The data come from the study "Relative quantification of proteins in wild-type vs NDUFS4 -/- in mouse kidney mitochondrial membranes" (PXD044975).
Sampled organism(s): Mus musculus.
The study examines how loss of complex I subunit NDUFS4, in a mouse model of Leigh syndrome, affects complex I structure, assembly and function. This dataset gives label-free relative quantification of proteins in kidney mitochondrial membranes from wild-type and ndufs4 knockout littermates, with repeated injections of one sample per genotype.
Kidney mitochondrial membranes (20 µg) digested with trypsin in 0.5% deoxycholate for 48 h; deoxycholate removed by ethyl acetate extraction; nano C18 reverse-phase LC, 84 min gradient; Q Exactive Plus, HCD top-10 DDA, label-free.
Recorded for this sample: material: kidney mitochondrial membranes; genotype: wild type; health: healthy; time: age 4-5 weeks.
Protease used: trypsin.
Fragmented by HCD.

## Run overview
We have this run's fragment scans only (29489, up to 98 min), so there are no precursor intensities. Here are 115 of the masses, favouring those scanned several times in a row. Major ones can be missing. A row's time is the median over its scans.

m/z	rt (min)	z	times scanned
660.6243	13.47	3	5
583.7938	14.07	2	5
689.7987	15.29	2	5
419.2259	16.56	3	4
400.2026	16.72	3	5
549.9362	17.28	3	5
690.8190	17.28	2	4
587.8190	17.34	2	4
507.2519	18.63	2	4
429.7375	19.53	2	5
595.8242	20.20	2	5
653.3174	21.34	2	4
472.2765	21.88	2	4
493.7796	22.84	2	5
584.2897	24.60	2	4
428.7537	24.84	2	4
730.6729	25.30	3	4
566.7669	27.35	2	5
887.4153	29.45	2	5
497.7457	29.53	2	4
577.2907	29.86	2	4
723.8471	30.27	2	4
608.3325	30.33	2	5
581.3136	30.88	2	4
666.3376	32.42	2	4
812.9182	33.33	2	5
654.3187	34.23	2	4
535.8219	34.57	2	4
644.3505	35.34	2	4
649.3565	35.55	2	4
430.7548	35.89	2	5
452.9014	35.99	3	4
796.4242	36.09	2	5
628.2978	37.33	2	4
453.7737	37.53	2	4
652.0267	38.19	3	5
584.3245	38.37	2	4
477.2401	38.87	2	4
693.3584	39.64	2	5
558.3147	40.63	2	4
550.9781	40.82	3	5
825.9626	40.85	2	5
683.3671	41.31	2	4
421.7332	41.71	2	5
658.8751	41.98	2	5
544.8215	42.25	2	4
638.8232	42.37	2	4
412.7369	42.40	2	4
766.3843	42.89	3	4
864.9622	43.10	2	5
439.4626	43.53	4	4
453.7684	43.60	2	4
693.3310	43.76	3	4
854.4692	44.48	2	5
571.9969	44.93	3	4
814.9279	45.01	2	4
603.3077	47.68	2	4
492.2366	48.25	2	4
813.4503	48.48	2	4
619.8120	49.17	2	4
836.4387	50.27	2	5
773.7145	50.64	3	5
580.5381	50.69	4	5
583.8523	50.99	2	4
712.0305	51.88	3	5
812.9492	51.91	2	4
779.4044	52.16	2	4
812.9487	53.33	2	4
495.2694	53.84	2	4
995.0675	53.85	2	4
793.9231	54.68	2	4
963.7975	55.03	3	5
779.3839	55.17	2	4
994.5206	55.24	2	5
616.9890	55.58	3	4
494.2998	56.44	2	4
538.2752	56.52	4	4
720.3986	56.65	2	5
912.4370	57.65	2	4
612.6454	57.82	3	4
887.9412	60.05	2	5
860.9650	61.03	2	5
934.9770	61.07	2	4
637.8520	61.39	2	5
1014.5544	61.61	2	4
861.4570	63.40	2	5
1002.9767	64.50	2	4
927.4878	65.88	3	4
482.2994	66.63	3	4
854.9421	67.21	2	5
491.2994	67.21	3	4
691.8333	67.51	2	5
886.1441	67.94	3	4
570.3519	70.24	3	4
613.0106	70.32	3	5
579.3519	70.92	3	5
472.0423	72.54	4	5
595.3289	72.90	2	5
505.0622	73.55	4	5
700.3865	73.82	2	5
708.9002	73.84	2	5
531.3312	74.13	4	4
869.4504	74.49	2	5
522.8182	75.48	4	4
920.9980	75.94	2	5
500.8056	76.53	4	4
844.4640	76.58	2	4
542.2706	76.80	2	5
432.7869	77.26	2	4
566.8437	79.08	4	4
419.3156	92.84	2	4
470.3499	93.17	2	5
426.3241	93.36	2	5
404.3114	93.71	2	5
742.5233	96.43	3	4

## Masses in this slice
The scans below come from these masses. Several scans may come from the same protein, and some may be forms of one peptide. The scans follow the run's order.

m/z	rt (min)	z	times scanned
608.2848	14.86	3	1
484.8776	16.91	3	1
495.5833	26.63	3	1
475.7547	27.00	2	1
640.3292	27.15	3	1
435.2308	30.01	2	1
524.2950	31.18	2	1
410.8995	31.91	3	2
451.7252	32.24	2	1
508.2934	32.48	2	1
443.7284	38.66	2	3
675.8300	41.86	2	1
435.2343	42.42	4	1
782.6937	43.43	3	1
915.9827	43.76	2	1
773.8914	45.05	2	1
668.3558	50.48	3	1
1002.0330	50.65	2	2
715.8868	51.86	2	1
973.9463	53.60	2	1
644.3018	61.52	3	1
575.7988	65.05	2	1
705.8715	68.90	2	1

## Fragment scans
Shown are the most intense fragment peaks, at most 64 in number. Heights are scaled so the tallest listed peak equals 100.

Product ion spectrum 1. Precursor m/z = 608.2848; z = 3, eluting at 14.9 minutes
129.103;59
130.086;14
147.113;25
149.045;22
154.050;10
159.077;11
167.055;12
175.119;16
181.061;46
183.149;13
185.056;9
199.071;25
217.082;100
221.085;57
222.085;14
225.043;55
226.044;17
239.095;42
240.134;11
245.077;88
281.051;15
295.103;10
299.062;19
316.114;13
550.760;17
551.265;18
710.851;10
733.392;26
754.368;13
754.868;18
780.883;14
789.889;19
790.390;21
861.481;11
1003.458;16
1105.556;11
Putative peptide: DEASTDVDEKPKETMK
Match probability: 90%
Explained peaks:
| m/z | ion |
|---|---|
| 147.11 | y1 |
| 733.39 | y6 |
| 861.48 | y7 |
| 1105.56 | y9 |
| 710.85 | y12 2+ |
| 754.37 | y13 2+ |
| 789.89 | y14 2+ |
| 245.08 | b2 |
| 316.11 | b3 |
| 129.10 | y1-H2O |
| 130.09 | y1-NH3 |
| 780.88 | y14-H2O 2+ |
| 217.08 | a2 |
| 754.87 | y13 2+ 13C |
| 790.39 | y14 2+ 13C |

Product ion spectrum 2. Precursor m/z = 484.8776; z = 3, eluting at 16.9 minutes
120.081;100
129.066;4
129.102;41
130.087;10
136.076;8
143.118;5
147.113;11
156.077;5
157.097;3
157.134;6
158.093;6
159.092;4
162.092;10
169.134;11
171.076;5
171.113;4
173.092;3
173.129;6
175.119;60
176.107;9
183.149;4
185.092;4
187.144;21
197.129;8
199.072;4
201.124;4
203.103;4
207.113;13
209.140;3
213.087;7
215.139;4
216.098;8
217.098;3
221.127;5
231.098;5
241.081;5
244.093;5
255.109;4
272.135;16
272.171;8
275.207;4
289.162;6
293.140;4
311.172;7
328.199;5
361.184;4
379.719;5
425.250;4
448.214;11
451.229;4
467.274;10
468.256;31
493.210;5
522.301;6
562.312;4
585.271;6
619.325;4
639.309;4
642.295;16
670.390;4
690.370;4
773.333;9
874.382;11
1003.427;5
Putative peptide: FSTNETMGHSADR
Match probability: 99%
Explained peaks:
| m/z | ion |
|---|---|
| 175.12 | y1 |
| 361.18 | y3 |
| 448.21 | y4 |
| 585.27 | y5 |
| 293.14 | y5 2+ |
| 642.30 | y6 |
| 773.33 | y7 |
| 874.38 | y8 |
| 1003.43 | y9 |
| 158.09 | y1-NH3 |
| 272.14 | y2-H2O |
| 216.10 | y4-NH3 2+ |
| 493.21 | y9-H2O 2+ |
| 217.10 | b2-H2O |
| 207.11 | a2 |
| 203.10 | internal ET-CO |
| 213.09 | internal ET-H2O |
| 231.10 | internal ET |
| 244.09 | internal NE |
| 120.08 | imm(F) |

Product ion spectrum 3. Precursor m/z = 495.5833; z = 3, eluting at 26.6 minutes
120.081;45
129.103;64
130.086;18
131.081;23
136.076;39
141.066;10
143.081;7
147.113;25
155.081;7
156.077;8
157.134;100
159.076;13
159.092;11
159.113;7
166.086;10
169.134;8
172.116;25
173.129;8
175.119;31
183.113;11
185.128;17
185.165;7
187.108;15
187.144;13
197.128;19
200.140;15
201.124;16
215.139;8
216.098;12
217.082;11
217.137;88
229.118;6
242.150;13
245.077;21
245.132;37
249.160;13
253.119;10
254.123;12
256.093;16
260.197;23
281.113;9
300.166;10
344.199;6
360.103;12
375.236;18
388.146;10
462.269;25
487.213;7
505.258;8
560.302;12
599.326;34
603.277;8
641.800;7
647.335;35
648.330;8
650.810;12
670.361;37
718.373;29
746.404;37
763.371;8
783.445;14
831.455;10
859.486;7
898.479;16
Putative peptide: AIGTDEDLAHSSIR
Match probability: 99%
Explained peaks:
| m/z | ion |
|---|---|
| 175.12 | y1 |
| 375.24 | y3 |
| 462.27 | y4 |
| 599.33 | y5 |
| 300.17 | y5 2+ |
| 670.36 | y6 |
| 783.45 | y7 |
| 898.48 | y8 |
| 650.81 | y12 2+ |
| 185.13 | b2 |
| 242.15 | b3 |
| 505.26 | y9-H2O 2+ |
| 641.80 | y12-H2O 2+ |
| 157.13 | a2 |
| 360.10 | internal DED |

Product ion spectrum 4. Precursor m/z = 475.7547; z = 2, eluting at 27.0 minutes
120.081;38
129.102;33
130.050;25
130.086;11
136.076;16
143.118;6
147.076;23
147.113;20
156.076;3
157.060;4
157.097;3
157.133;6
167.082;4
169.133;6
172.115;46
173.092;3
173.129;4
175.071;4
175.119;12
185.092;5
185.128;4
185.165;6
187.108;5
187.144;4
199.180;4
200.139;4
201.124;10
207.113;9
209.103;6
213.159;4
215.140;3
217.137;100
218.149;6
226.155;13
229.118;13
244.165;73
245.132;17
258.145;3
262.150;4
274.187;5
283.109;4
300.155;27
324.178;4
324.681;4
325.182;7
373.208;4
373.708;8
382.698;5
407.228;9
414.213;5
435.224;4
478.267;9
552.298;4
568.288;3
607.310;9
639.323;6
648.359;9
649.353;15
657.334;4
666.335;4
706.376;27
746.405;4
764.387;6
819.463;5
Putative peptide: MIVEAYPK
Match probability: 99%
Explained peaks:
| m/z | ion |
|---|---|
| 147.11 | y1 |
| 244.17 | y2 |
| 407.23 | y3 |
| 478.27 | y4 |
| 607.31 | y5 |
| 706.38 | y6 |
| 819.46 | y7 |
| 245.13 | b2 |
| 129.10 | y1-H2O |
| 130.09 | y1-NH3 |
| 226.16 | y2-H2O |
| 217.14 | a2 |
| 300.16 | internal VEA |
| 136.08 | imm(Y) |

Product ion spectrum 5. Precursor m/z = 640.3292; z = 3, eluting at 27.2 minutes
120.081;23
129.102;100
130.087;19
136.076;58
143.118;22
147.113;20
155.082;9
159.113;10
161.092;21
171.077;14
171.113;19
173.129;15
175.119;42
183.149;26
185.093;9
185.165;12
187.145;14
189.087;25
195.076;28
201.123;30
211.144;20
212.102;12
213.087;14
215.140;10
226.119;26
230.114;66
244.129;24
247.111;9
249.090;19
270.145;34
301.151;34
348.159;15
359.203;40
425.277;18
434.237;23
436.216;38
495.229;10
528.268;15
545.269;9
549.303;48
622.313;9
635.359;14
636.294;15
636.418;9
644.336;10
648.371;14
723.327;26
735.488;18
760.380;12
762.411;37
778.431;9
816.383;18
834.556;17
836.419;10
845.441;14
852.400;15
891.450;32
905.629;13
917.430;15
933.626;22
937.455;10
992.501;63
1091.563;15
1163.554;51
Putative peptide: TQAVLDKPETLSSDASTR
Match probability: 99%
Explained peaks:
| m/z | ion |
|---|---|
| 175.12 | y1 |
| 434.24 | y4 |
| 636.29 | y6 |
| 723.33 | y7 |
| 836.42 | y8 |
| 937.46 | y9 |
| 1163.55 | y11 |
| 760.38 | y14 2+ |
| 845.44 | y16 2+ |
| 230.11 | b2 |
| 301.15 | b3 |
| 212.10 | b2-H2O |
| 213.09 | b2-NH3 |
| 528.27 | internal PETLS |

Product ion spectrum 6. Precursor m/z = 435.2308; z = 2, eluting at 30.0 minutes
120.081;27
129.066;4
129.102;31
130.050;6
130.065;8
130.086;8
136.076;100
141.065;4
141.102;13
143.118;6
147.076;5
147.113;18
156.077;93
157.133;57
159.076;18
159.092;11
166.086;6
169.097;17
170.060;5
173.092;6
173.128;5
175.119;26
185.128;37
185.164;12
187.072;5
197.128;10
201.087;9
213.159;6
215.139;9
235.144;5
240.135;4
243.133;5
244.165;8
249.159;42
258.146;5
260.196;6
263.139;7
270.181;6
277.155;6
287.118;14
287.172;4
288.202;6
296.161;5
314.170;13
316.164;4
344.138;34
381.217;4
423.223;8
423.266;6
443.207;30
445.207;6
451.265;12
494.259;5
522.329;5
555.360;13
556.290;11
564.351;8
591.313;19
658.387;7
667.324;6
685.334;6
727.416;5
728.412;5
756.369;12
Putative peptide: LAEIVGMH
Match probability: 99%
Explained peaks:
| m/z | ion |
|---|---|
| 156.08 | y1 |
| 287.12 | y2 |
| 344.14 | y3 |
| 443.21 | y4 |
| 556.29 | y5 |
| 685.33 | y6 |
| 756.37 | y7 |
| 185.13 | b2 |
| 314.17 | b3 |
| 667.32 | y6-H2O |
| 296.16 | b3-H2O |
| 157.13 | a2 |
| 270.18 | internal IVG |

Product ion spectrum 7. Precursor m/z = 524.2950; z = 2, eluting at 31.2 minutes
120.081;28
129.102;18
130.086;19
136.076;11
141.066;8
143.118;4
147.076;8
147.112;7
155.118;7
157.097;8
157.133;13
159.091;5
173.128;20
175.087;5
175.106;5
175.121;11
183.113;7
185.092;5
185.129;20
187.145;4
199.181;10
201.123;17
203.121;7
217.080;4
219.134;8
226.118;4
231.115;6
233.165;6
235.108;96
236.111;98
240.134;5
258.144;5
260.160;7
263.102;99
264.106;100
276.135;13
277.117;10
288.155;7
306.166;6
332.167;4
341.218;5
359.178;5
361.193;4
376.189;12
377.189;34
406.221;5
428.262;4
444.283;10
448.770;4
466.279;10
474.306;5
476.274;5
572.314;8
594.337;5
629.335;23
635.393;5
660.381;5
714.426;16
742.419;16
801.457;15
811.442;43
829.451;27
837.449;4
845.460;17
Putative peptide: RTGIGSGLSLS
Match probability: 99%
Explained peaks:
| m/z | ion |
|---|---|
| 219.13 | y2 |
| 306.17 | y3 |
| 476.27 | y5 |
| 428.26 | b4 |
| 572.31 | b6 |
| 629.34 | b7 |
| 742.42 | b8 |
| 829.45 | b9 |
| 201.12 | y2-H2O |
| 288.16 | y3-H2O |
| 811.44 | b9-H2O |
| 406.22 | b9-H2O 2+ |
| 714.43 | a8 |
| 801.46 | a9 |

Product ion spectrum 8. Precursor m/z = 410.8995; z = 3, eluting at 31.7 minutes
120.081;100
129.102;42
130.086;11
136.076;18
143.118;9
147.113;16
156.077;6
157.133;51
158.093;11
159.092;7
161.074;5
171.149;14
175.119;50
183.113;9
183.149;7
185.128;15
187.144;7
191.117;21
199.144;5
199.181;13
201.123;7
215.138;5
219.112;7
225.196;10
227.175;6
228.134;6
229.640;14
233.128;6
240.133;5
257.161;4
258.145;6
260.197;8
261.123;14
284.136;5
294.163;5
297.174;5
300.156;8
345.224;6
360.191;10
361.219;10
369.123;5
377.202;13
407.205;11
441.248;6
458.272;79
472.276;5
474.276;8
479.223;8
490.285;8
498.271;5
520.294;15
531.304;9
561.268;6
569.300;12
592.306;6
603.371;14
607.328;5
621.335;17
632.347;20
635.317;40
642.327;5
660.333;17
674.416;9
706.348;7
Putative peptide: no peptide assigned

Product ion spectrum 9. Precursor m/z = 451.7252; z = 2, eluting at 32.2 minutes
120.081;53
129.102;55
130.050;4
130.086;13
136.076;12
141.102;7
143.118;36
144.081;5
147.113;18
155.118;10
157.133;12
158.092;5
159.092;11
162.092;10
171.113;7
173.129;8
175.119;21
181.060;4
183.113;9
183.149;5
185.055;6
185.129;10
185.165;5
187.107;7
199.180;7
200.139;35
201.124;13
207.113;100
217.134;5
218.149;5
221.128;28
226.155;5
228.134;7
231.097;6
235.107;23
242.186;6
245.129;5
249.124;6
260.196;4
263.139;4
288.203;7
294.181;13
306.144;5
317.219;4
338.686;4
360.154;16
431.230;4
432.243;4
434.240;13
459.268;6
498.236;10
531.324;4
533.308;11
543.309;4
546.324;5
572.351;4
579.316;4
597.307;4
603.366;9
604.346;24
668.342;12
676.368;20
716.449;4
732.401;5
Putative peptide: SFAVGM[Oxidation]FK
Match probability: 99%
Explained peaks:
| m/z | ion |
|---|---|
| 147.11 | y1 |
| 294.18 | y2 |
| 498.24 | y4 |
| 597.31 | y5 |
| 668.34 | y6 |
| 235.11 | b2 |
| 306.14 | b3 |
| 129.10 | y1-H2O |
| 130.09 | y1-NH3 |
| 434.24 | y4-CH4SO |
| 533.31 | y5-CH4SO |
| 604.35 | y6-CH4SO |
| 207.11 | a2 |
| 228.13 | internal AVG |
| 120.08 | imm(F) |

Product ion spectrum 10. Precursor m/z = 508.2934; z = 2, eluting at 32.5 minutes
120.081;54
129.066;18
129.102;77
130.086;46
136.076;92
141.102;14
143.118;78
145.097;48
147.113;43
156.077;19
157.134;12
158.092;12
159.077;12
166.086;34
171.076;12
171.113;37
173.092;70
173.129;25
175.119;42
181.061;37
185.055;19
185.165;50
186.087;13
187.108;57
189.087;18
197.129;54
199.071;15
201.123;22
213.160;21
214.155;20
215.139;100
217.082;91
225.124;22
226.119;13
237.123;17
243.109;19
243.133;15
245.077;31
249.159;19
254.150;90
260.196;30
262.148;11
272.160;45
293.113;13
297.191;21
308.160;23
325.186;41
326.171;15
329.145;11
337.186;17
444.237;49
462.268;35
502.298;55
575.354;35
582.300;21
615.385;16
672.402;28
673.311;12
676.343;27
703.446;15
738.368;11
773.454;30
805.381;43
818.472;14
Putative peptide: ELTGLGNALK
Match probability: 99%
Explained peaks:
| m/z | ion |
|---|---|
| 147.11 | y1 |
| 260.20 | y2 |
| 502.30 | y5 |
| 615.39 | y6 |
| 672.40 | y7 |
| 773.45 | y8 |
| 243.13 | b2 |
| 129.10 | y1-H2O |
| 130.09 | y1-NH3 |
| 225.12 | b2-H2O |
| 326.17 | b3-H2O |
| 738.37 | b8-H2O |
| 215.14 | a2 |

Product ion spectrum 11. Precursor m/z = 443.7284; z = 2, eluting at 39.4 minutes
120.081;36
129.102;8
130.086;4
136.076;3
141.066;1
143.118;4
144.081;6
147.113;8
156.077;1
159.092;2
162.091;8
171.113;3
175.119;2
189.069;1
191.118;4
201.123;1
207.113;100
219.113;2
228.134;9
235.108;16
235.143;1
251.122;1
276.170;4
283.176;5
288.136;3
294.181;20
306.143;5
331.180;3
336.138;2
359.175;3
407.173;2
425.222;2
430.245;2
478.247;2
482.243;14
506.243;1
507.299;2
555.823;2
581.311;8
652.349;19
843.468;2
Against scan 9, this peptide measures about 15.99 Da lighter. Shared peaks include that scan's b2, b3, y1 and y2. Shifted by that mass: that scan's y4 to 482.24, y5 to 581.31, y6 to 652.35.
Putative peptide: SFAVGMFK
Match probability: 99%
Explained peaks:
| m/z | ion |
|---|---|
| 147.11 | y1 |
| 294.18 | y2 |
| 425.22 | y3 |
| 482.24 | y4 |
| 581.31 | y5 |
| 652.35 | y6 |
| 235.11 | b2 |
| 306.14 | b3 |
| 129.10 | y1-H2O |
| 130.09 | y1-NH3 |
| 276.17 | y2-H2O |
| 288.14 | b3-H2O |
| 207.11 | a2 |
| 143.12 | internal AV-CO |
| 171.11 | internal AV |
| 189.07 | internal GM |
| 191.12 | internal FA-CO |
| 219.11 | internal FA |
| 228.13 | internal AVG |
| 336.14 | internal GMF |
| 359.18 | internal AVGM |
| 120.08 | imm(F) |

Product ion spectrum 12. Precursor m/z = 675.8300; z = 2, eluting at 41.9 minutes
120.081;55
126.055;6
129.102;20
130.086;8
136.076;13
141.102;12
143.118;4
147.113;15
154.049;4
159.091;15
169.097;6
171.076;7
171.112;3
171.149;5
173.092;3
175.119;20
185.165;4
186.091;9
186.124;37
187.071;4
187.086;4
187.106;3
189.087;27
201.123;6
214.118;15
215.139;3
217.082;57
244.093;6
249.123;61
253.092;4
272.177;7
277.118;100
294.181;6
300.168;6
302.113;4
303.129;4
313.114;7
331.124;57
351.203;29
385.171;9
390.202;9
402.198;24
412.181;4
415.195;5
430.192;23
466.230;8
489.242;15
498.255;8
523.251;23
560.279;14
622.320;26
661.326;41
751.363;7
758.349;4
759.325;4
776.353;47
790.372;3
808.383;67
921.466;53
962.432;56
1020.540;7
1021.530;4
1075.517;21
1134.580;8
Putative peptide: SENVLGEVGDGFK
Match probability: 99%
Explained peaks:
| m/z | ion |
|---|---|
| 147.11 | y1 |
| 294.18 | y2 |
| 351.20 | y3 |
| 466.23 | y4 |
| 523.25 | y5 |
| 622.32 | y6 |
| 751.36 | y7 |
| 808.38 | y8 |
| 921.47 | y9 |
| 1020.54 | y10 |
| 1134.58 | y11 |
| 217.08 | b2 |
| 331.12 | b3 |
| 430.19 | b4 |
| 129.10 | y1-H2O |
| 130.09 | y1-NH3 |
| 790.37 | y8-H2O |
| 313.11 | b3-H2O |
| 412.18 | b4-H2O |
| 189.09 | a2 |
| 303.13 | a3 |
| 402.20 | a4 |
| 143.12 | internal LG-CO |
| 171.11 | internal LG |
| 186.12 | internal NV-CO |
| 187.07 | internal GE |
| 214.12 | internal NV |
| 244.09 | internal EN |
| 120.08 | imm(F) |

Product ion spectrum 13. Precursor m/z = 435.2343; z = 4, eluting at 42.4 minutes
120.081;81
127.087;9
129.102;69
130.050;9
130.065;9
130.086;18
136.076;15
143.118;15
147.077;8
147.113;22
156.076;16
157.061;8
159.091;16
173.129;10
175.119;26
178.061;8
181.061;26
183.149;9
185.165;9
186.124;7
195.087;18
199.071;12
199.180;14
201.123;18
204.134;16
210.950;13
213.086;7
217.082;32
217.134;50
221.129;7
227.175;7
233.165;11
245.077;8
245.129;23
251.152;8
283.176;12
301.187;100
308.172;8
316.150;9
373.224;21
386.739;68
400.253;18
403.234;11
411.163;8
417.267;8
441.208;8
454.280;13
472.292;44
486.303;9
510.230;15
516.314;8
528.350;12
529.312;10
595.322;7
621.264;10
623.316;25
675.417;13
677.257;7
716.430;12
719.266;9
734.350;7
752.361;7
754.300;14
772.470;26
Putative peptide: DEGHLSDIVPFKVPGK
Match probability: 99%
Explained peaks:
| m/z | ion |
|---|---|
| 147.11 | y1 |
| 204.13 | y2 |
| 301.19 | y3 |
| 400.25 | y4 |
| 528.35 | y5 |
| 675.42 | y6 |
| 772.47 | y7 |
| 386.74 | y7 2+ |
| 245.08 | b2 |
| 754.30 | b7 |
| 129.10 | y1-H2O |
| 130.09 | y1-NH3 |
| 186.12 | y2-H2O |
| 283.18 | y3-H2O |
| 621.26 | b6-H2O |
| 217.08 | a2 |
| 308.17 | internal GHL |
| 316.15 | internal LSD |
| 373.22 | internal PFK |
| 472.29 | internal VPFK |
| 120.08 | imm(F) |

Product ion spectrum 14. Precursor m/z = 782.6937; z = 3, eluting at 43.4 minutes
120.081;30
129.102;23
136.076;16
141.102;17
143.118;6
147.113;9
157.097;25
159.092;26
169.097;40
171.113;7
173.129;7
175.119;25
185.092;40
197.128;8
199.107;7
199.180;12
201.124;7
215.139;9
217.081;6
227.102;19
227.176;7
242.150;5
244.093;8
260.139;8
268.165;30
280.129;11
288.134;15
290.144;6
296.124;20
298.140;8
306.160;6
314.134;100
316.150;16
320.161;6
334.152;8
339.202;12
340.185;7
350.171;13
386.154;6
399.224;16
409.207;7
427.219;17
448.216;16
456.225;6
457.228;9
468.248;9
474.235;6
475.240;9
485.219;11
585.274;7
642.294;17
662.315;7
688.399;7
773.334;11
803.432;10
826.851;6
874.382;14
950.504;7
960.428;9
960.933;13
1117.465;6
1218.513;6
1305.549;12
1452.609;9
Against scan 2, the neutral mass is about 893.45 Da heavier. Recurring here: scan 2's y1, y4, y5, y6, y7 and y8.
Putative peptide: SPELPAVAEFSTNETMGHSADR
Match probability: 99%
Explained peaks:
| m/z | ion |
|---|---|
| 175.12 | y1 |
| 290.14 | y2 |
| 448.22 | y4 |
| 585.27 | y5 |
| 642.29 | y6 |
| 773.33 | y7 |
| 874.38 | y8 |
| 1117.47 | y10 |
| 1218.51 | y11 |
| 1305.55 | y12 |
| 1452.61 | y13 |
| 826.85 | y15 2+ |
| 960.43 | y18 2+ |
| 185.09 | b2 |
| 314.13 | b3 |
| 427.22 | b4 |
| 296.12 | b3-H2O |
| 409.21 | b4-H2O |
| 157.10 | a2 |
| 399.22 | a4 |
| 141.10 | internal PA-CO |
| 143.12 | internal AV-CO |
| 169.10 | internal PA |
| 171.11 | internal AV |
| 199.11 | internal PE-CO |
| 227.10 | internal PE |
| 242.15 | internal AVA |
| 244.09 | internal NE |
| 268.17 | internal PAV |
| 339.20 | internal PAVA |
| 340.19 | internal PEL |
| 468.25 | internal PAVAE |
| 120.08 | imm(F) |
| 960.93 | y18 2+ 13C |

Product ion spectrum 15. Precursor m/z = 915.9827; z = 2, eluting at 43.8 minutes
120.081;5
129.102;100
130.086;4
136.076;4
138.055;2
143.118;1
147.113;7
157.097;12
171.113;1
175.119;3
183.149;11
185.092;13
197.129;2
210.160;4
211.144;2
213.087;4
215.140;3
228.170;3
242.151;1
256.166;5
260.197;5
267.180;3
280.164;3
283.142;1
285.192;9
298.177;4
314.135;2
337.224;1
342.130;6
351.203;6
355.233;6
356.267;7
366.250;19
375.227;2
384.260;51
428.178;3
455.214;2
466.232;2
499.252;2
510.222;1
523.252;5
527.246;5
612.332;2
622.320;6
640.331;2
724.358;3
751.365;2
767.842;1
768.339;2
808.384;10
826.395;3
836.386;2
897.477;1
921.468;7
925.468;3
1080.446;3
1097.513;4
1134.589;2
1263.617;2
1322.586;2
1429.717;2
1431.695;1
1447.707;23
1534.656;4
Relative to scan 12, the neutral mass is about 480.31 Da heavier. Shared peaks include that scan's y3, y4, y5, y6, y7, y8, y9 and y11.
Putative peptide: GVKVPSENVLGEVGDGFK
Match probability: 99%
Explained peaks:
| m/z | ion |
|---|---|
| 147.11 | y1 |
| 351.20 | y3 |
| 466.23 | y4 |
| 523.25 | y5 |
| 622.32 | y6 |
| 751.37 | y7 |
| 808.38 | y8 |
| 921.47 | y9 |
| 1134.59 | y11 |
| 1263.62 | y12 |
| 1447.71 | y14 |
| 724.36 | y14 2+ |
| 157.10 | b2 |
| 285.19 | b3 |
| 384.26 | b4 |
| 130.09 | y1-NH3 |
| 267.18 | b3-H2O |
| 366.25 | b4-H2O |
| 129.10 | a2 |
| 356.27 | a4 |
| 143.12 | internal LG-CO |
| 171.11 | internal LG |
| 185.09 | internal PS |
| 197.13 | internal VP |
| 228.17 | internal VK |
| 314.14 | internal PSE |
| 428.18 | internal PSEN |
| 527.25 | internal PSENV |
| 640.33 | internal PSENVL |
| 120.08 | imm(F) |

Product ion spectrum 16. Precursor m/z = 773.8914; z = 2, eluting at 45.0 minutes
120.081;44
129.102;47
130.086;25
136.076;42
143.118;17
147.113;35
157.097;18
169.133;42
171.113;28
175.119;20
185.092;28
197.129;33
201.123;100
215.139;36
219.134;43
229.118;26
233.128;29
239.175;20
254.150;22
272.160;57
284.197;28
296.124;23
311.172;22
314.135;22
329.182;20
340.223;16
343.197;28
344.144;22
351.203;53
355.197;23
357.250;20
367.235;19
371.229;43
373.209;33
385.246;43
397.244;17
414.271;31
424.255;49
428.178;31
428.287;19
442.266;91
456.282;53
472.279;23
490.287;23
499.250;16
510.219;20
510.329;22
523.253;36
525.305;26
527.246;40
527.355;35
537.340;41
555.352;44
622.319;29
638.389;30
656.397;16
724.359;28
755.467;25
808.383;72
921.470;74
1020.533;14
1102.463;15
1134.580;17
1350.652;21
Relative to scan 12, this peptide measures about 196.12 Da heavier. Shared peaks include that scan's y1, y3, y5, y6, y8, y9, y10 and y11. Moved by the same mass: that scan's b3 to 527.25 (b5 here).
Putative peptide: VPSENVLGEVGDGFK
Match probability: 99%
Explained peaks:
| m/z | ion |
|---|---|
| 147.11 | y1 |
| 351.20 | y3 |
| 523.25 | y5 |
| 622.32 | y6 |
| 808.38 | y8 |
| 921.47 | y9 |
| 1020.53 | y10 |
| 1134.58 | y11 |
| 1350.65 | y13 |
| 724.36 | y14 2+ |
| 197.13 | b2 |
| 527.25 | b5 |
| 129.10 | y1-H2O |
| 130.09 | y1-NH3 |
| 510.22 | b5-NH3 |
| 169.13 | a2 |
| 499.25 | a5 |
| 296.12 | internal PSE-H2O |
| 314.14 | internal PSE |
| 428.18 | internal PSEN |
| 120.08 | imm(F) |

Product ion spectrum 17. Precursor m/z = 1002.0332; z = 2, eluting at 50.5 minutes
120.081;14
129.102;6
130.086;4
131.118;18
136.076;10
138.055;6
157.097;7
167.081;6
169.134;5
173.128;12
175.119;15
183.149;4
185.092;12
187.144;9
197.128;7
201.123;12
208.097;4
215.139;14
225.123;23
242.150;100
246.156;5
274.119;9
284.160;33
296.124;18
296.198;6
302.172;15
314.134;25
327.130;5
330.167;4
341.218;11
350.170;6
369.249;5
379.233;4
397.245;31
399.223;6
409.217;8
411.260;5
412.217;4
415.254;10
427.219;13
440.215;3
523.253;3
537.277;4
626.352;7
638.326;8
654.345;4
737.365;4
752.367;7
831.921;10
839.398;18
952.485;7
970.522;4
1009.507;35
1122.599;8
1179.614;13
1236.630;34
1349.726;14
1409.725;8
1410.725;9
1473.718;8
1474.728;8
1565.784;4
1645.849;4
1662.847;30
Putative peptide: LQVPSELGGLGLSNTQYAR
Match probability: 99%
Explained peaks:
| m/z | ion |
|---|---|
| 175.12 | y1 |
| 246.16 | y2 |
| 409.22 | y3 |
| 537.28 | y4 |
| 638.33 | y5 |
| 752.37 | y6 |
| 839.40 | y7 |
| 952.49 | y8 |
| 1009.51 | y9 |
| 1122.60 | y10 |
| 1179.61 | y11 |
| 1236.63 | y12 |
| 1349.73 | y13 |
| 1565.78 | y15 |
| 1662.85 | y16 |
| 831.92 | y16 2+ |
| 242.15 | b2 |
| 341.22 | b3 |
| 654.35 | b6 |
| 225.12 | b2-NH3 |
| 626.35 | a6 |
| 157.10 | internal PS-CO |
| 167.08 | internal PS-H2O |
| 169.13 | internal VP-CO |
| 173.13 | internal LS-CO |
| 185.09 | internal PS |
| 197.13 | internal VP |
| 201.12 | internal LS |
| 284.16 | internal VPS |
| 296.12 | internal PSE-H2O |
| 314.13 | internal PSE |
| 330.17 | internal SEL |
| 412.22 | internal QVPS |
| 427.22 | internal PSEL |
| 136.08 | imm(Y) |

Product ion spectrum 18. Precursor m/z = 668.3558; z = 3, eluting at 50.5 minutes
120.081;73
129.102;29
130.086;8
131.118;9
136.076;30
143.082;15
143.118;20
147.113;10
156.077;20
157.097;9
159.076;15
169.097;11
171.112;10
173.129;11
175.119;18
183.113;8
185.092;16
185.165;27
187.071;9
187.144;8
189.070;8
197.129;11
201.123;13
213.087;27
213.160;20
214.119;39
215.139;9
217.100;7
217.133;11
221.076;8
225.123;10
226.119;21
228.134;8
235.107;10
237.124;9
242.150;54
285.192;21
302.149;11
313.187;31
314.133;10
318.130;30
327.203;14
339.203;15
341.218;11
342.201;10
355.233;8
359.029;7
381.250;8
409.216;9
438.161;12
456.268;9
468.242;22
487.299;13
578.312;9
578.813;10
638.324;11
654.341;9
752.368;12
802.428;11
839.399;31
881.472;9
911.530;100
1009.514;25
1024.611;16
Same neutral mass as scan 17, in a different charge state and at about the same time. The peaks in common include scan 17's b3, b6, y1, y3, y5, y6, y7 and y9.
Putative peptide: LQVPSELGGLGLSNTQYAR
Match probability: 99%
Explained peaks:
| m/z | ion |
|---|---|
| 175.12 | y1 |
| 409.22 | y3 |
| 638.32 | y5 |
| 752.37 | y6 |
| 839.40 | y7 |
| 1009.51 | y9 |
| 242.15 | b2 |
| 341.22 | b3 |
| 654.34 | b6 |
| 881.47 | b9 |
| 225.12 | b2-NH3 |
| 228.13 | internal LGG |
| 314.13 | internal PSE |
| 136.08 | imm(Y) |

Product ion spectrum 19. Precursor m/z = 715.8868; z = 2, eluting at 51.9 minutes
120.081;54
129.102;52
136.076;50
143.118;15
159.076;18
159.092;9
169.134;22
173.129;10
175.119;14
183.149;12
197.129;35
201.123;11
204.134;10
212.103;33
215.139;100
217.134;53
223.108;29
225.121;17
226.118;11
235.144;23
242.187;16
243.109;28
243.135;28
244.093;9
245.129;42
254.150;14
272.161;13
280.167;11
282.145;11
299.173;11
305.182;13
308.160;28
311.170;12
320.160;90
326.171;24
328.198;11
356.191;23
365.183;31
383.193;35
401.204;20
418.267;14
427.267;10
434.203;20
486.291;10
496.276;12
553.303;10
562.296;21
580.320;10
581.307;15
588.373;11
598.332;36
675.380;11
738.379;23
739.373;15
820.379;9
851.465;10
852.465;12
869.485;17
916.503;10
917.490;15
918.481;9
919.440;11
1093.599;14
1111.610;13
Relative to scan 10, the neutral mass is about 415.19 Da heavier. Shared peaks include scan 10's b2. Shifted by that mass: that scan's y1 to 562.30 (y5 here), y2 to 675.38 (y6 here), y5 to 917.49 (y9 here).
Putative peptide: ELTGLGNALKNPFG
Match probability: 99%
Explained peaks:
| m/z | ion |
|---|---|
| 223.11 | y2 |
| 320.16 | y3 |
| 434.20 | y4 |
| 562.30 | y5 |
| 675.38 | y6 |
| 917.49 | y9 |
| 243.14 | b2 |
| 401.20 | b4 |
| 869.49 | b9 |
| 1111.61 | b11 |
| 225.12 | b2-H2O |
| 326.17 | b3-H2O |
| 383.19 | b4-H2O |
| 496.28 | b5-H2O |
| 553.30 | b6-H2O |
| 738.38 | b8-H2O |
| 739.37 | b8-NH3 |
| 851.47 | b9-H2O |
| 1093.60 | b11-H2O |
| 215.14 | a2 |
| 159.08 | internal TG |
| 212.10 | internal NP |
| 217.13 | internal PF-CO |
| 242.19 | internal LK |
| 243.11 | internal GNA |
| 245.13 | internal PF |
| 254.15 | internal LTG-H2O |
| 272.16 | internal LTG |
| 299.17 | internal NAL |
| 356.19 | internal LGNA |
| 427.27 | internal NALK |
| 120.08 | imm(F) |

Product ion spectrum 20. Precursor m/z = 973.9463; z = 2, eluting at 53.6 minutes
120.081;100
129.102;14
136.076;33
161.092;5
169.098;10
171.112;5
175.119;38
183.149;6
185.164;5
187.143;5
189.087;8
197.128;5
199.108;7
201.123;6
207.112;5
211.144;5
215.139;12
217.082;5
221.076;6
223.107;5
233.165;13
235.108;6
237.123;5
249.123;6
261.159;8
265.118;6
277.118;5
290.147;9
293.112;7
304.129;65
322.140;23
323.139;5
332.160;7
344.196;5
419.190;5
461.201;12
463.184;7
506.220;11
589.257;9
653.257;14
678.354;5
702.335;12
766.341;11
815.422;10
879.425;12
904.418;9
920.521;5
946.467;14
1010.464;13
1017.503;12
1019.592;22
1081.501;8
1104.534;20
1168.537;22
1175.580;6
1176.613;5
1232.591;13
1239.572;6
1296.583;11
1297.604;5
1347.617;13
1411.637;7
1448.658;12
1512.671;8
Putative peptide: SSFLTDGASAMLIM[Oxidation]SEDR
Match probability: 99%
Explained peaks:
| m/z | ion |
|---|---|
| 175.12 | y1 |
| 290.15 | y2 |
| 419.19 | y3 |
| 506.22 | y4 |
| 653.26 | y5 |
| 766.34 | y6 |
| 879.43 | y7 |
| 1010.46 | y8 |
| 1081.50 | y9 |
| 1168.54 | y10 |
| 1239.57 | y11 |
| 1296.58 | y12 |
| 1512.67 | y14 |
| 322.14 | b3 |
| 589.26 | y5-CH4SO |
| 815.42 | y7-CH4SO |
| 946.47 | y8-CH4SO |
| 1017.50 | y9-CH4SO |
| 1104.53 | y10-CH4SO |
| 1175.58 | y11-CH4SO |
| 1232.59 | y12-CH4SO |
| 1347.62 | y13-CH4SO |
| 304.13 | b3-H2O |
| 187.14 | internal LT-CO |
| 189.09 | internal TD-CO |
| 197.13 | internal LT-H2O |
| 207.11 | internal SF-CO |
| 215.14 | internal LT |
| 217.08 | internal TD |
| 233.17 | internal FL-CO |
| 235.11 | internal SF |
| 261.16 | internal FL |
| 120.08 | imm(F) |

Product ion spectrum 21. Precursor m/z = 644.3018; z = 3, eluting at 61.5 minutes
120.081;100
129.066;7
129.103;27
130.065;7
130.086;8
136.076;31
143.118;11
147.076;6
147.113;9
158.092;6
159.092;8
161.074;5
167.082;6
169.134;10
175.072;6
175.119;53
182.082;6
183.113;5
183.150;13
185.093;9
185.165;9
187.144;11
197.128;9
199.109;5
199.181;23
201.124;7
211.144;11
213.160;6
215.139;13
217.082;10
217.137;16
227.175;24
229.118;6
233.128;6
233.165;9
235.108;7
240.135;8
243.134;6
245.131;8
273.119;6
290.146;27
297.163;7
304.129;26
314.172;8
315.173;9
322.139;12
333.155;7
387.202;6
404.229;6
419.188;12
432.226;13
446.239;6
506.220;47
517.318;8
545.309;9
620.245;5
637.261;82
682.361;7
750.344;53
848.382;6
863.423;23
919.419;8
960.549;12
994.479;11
Compared with scan 20, the neutral mass is about 15.99 Da lighter. The peaks in common include scan 20's b3, y1, y2, y3 and y4. Moved by the same mass: scan 20's y5 to 637.26, y6 to 750.34, y7 to 863.42.
Putative peptide: SSFLTDGASAMLIMSEDR
Match probability: 99%
Explained peaks:
| m/z | ion |
|---|---|
| 175.12 | y1 |
| 290.15 | y2 |
| 419.19 | y3 |
| 506.22 | y4 |
| 637.26 | y5 |
| 750.34 | y6 |
| 863.42 | y7 |
| 175.07 | b2 |
| 322.14 | b3 |
| 158.09 | y1-NH3 |
| 273.12 | y2-NH3 |
| 304.13 | b3-H2O |
| 848.38 | b9-H2O |
| 919.42 | b10-H2O |
| 147.08 | a2 |
| 129.07 | internal GA |
| 187.14 | internal LT-CO |
| 197.13 | internal LT-H2O |
| 199.18 | internal LI-CO |
| 215.14 | internal LT |
| 217.08 | internal TD |
| 217.14 | internal ML-CO |
| 227.18 | internal LI |
| 235.11 | internal SF |
| 245.13 | internal ML |
| 120.08 | imm(F) |

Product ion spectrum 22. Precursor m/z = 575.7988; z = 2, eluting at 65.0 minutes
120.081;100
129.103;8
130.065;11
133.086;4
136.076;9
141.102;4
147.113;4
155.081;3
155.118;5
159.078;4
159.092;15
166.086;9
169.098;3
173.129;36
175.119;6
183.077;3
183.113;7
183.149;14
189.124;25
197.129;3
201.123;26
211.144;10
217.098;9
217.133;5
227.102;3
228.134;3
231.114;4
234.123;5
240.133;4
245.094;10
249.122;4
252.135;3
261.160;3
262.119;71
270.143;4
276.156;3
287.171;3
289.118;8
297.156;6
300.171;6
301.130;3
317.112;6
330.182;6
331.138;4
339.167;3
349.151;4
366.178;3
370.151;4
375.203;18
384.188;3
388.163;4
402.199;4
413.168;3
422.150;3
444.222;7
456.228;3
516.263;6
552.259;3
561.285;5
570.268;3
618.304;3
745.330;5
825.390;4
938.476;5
Putative peptide: FNIWGGSLSLG
Match probability: 99%
Explained peaks:
| m/z | ion |
|---|---|
| 189.12 | y2 |
| 276.16 | y3 |
| 262.12 | b2 |
| 375.20 | b3 |
| 561.29 | b4 |
| 618.30 | b5 |
| 245.09 | b2-NH3 |
| 745.33 | b7-NH3 |
| 234.12 | a2 |
| 173.13 | internal SL-CO |
| 183.11 | internal SL-H2O |
| 201.12 | internal SL |
| 228.13 | internal NI |
| 300.17 | internal IW |
| 301.13 | internal WGG |
| 388.16 | internal WGGS |
| 120.08 | imm(F) |
| 159.09 | imm(W) |

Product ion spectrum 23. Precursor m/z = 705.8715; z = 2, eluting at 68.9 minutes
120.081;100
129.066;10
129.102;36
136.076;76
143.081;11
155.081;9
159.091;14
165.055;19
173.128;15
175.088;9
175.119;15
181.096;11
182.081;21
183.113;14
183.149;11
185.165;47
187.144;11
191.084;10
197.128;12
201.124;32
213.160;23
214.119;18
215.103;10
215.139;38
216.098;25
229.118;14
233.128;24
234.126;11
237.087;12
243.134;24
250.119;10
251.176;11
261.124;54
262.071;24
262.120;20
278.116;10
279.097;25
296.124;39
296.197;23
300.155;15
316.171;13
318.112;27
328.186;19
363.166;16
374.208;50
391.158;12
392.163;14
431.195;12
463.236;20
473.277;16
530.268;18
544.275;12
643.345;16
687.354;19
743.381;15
Putative peptide: VLDAMLPYLVNY
Match probability: 99%
Explained peaks:
| m/z | ion |
|---|---|
| 182.08 | y1 |
| 296.12 | y2 |
| 213.16 | b2 |
| 328.19 | b3 |
| 530.27 | b5 |
| 643.35 | b6 |
| 279.10 | y2-NH3 |
| 185.17 | a2 |
| 300.16 | internal LDA |
| 316.17 | internal AML |
| 318.11 | internal DAM |
| 374.21 | internal LPY |
| 431.20 | internal LDAM |
| 473.28 | internal PYLV |
| 136.08 | imm(Y) |

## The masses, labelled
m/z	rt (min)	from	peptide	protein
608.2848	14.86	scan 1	DEASTDVDEKPKETMK	Slc16a1
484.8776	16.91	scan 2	FSTNETMGHSADR	Hadhb
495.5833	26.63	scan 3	AIGTDEDLAHSSIR	Nfs1
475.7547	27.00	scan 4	MIVEAYPK	Hadhb
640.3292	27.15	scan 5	TQAVLDKPETLSSDASTR	Acadvl
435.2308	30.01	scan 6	LAEIVGMH	Acadvl
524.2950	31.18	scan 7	RTGIGSGLSLS	Acadvl
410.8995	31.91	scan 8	not assigned	-
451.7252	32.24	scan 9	SFAVGM[Oxidation]FK	Acadvl
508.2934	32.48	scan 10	ELTGLGNALK	Acadvl
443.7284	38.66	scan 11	SFAVGMFK	Acadvl
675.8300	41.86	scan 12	SENVLGEVGDGFK	Acadvl
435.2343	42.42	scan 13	DEGHLSDIVPFKVPGK	Hadhb
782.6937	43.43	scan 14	SPELPAVAEFSTNETMGHSADR	Hadhb
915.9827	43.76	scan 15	GVKVPSENVLGEVGDGFK	Acadvl
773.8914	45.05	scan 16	VPSENVLGEVGDGFK	Acadvl
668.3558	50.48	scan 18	LQVPSELGGLGLSNTQYAR	Acadvl
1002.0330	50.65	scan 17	LQVPSELGGLGLSNTQYAR	Acadvl
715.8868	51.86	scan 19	ELTGLGNALKNPFG	Acadvl
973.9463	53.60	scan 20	SSFLTDGASAMLIM[Oxidation]SEDR	Hadhb
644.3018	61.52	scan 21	SSFLTDGASAMLIMSEDR	Hadhb
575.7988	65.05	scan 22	FNIWGGSLSLG	Hadhb
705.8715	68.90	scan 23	VLDAMLPYLVNY	Nfs1

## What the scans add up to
- Scans 2, 4, 13, 14, 20, 21 and 22: 6 peptides of Trifunctional enzyme subunit beta, mitochondrial (Hadhb, Q99JY0). These scans cover residues 209-230, 258-273, 309-326, 418-428 and 468-475 of its 475 residues.
- Scans 3 and 23: 2 peptides of Cysteine desulfurase (Nfs1, Q9Z1J3). These scans cover residues 75-86 and 396-409 of its 459 residues.
- Scans 5, 6, 7, 9, 10, 11, 12, 15, 16, 17, 18 and 19: 10 peptides of Very long-chain specific acyl-CoA dehydrogenase, mitochondrial (Acadvl, P50544). These scans cover residues 46-63, 73-80, 145-171, 315-332, 484-497 and 513-523 of its 656 residues.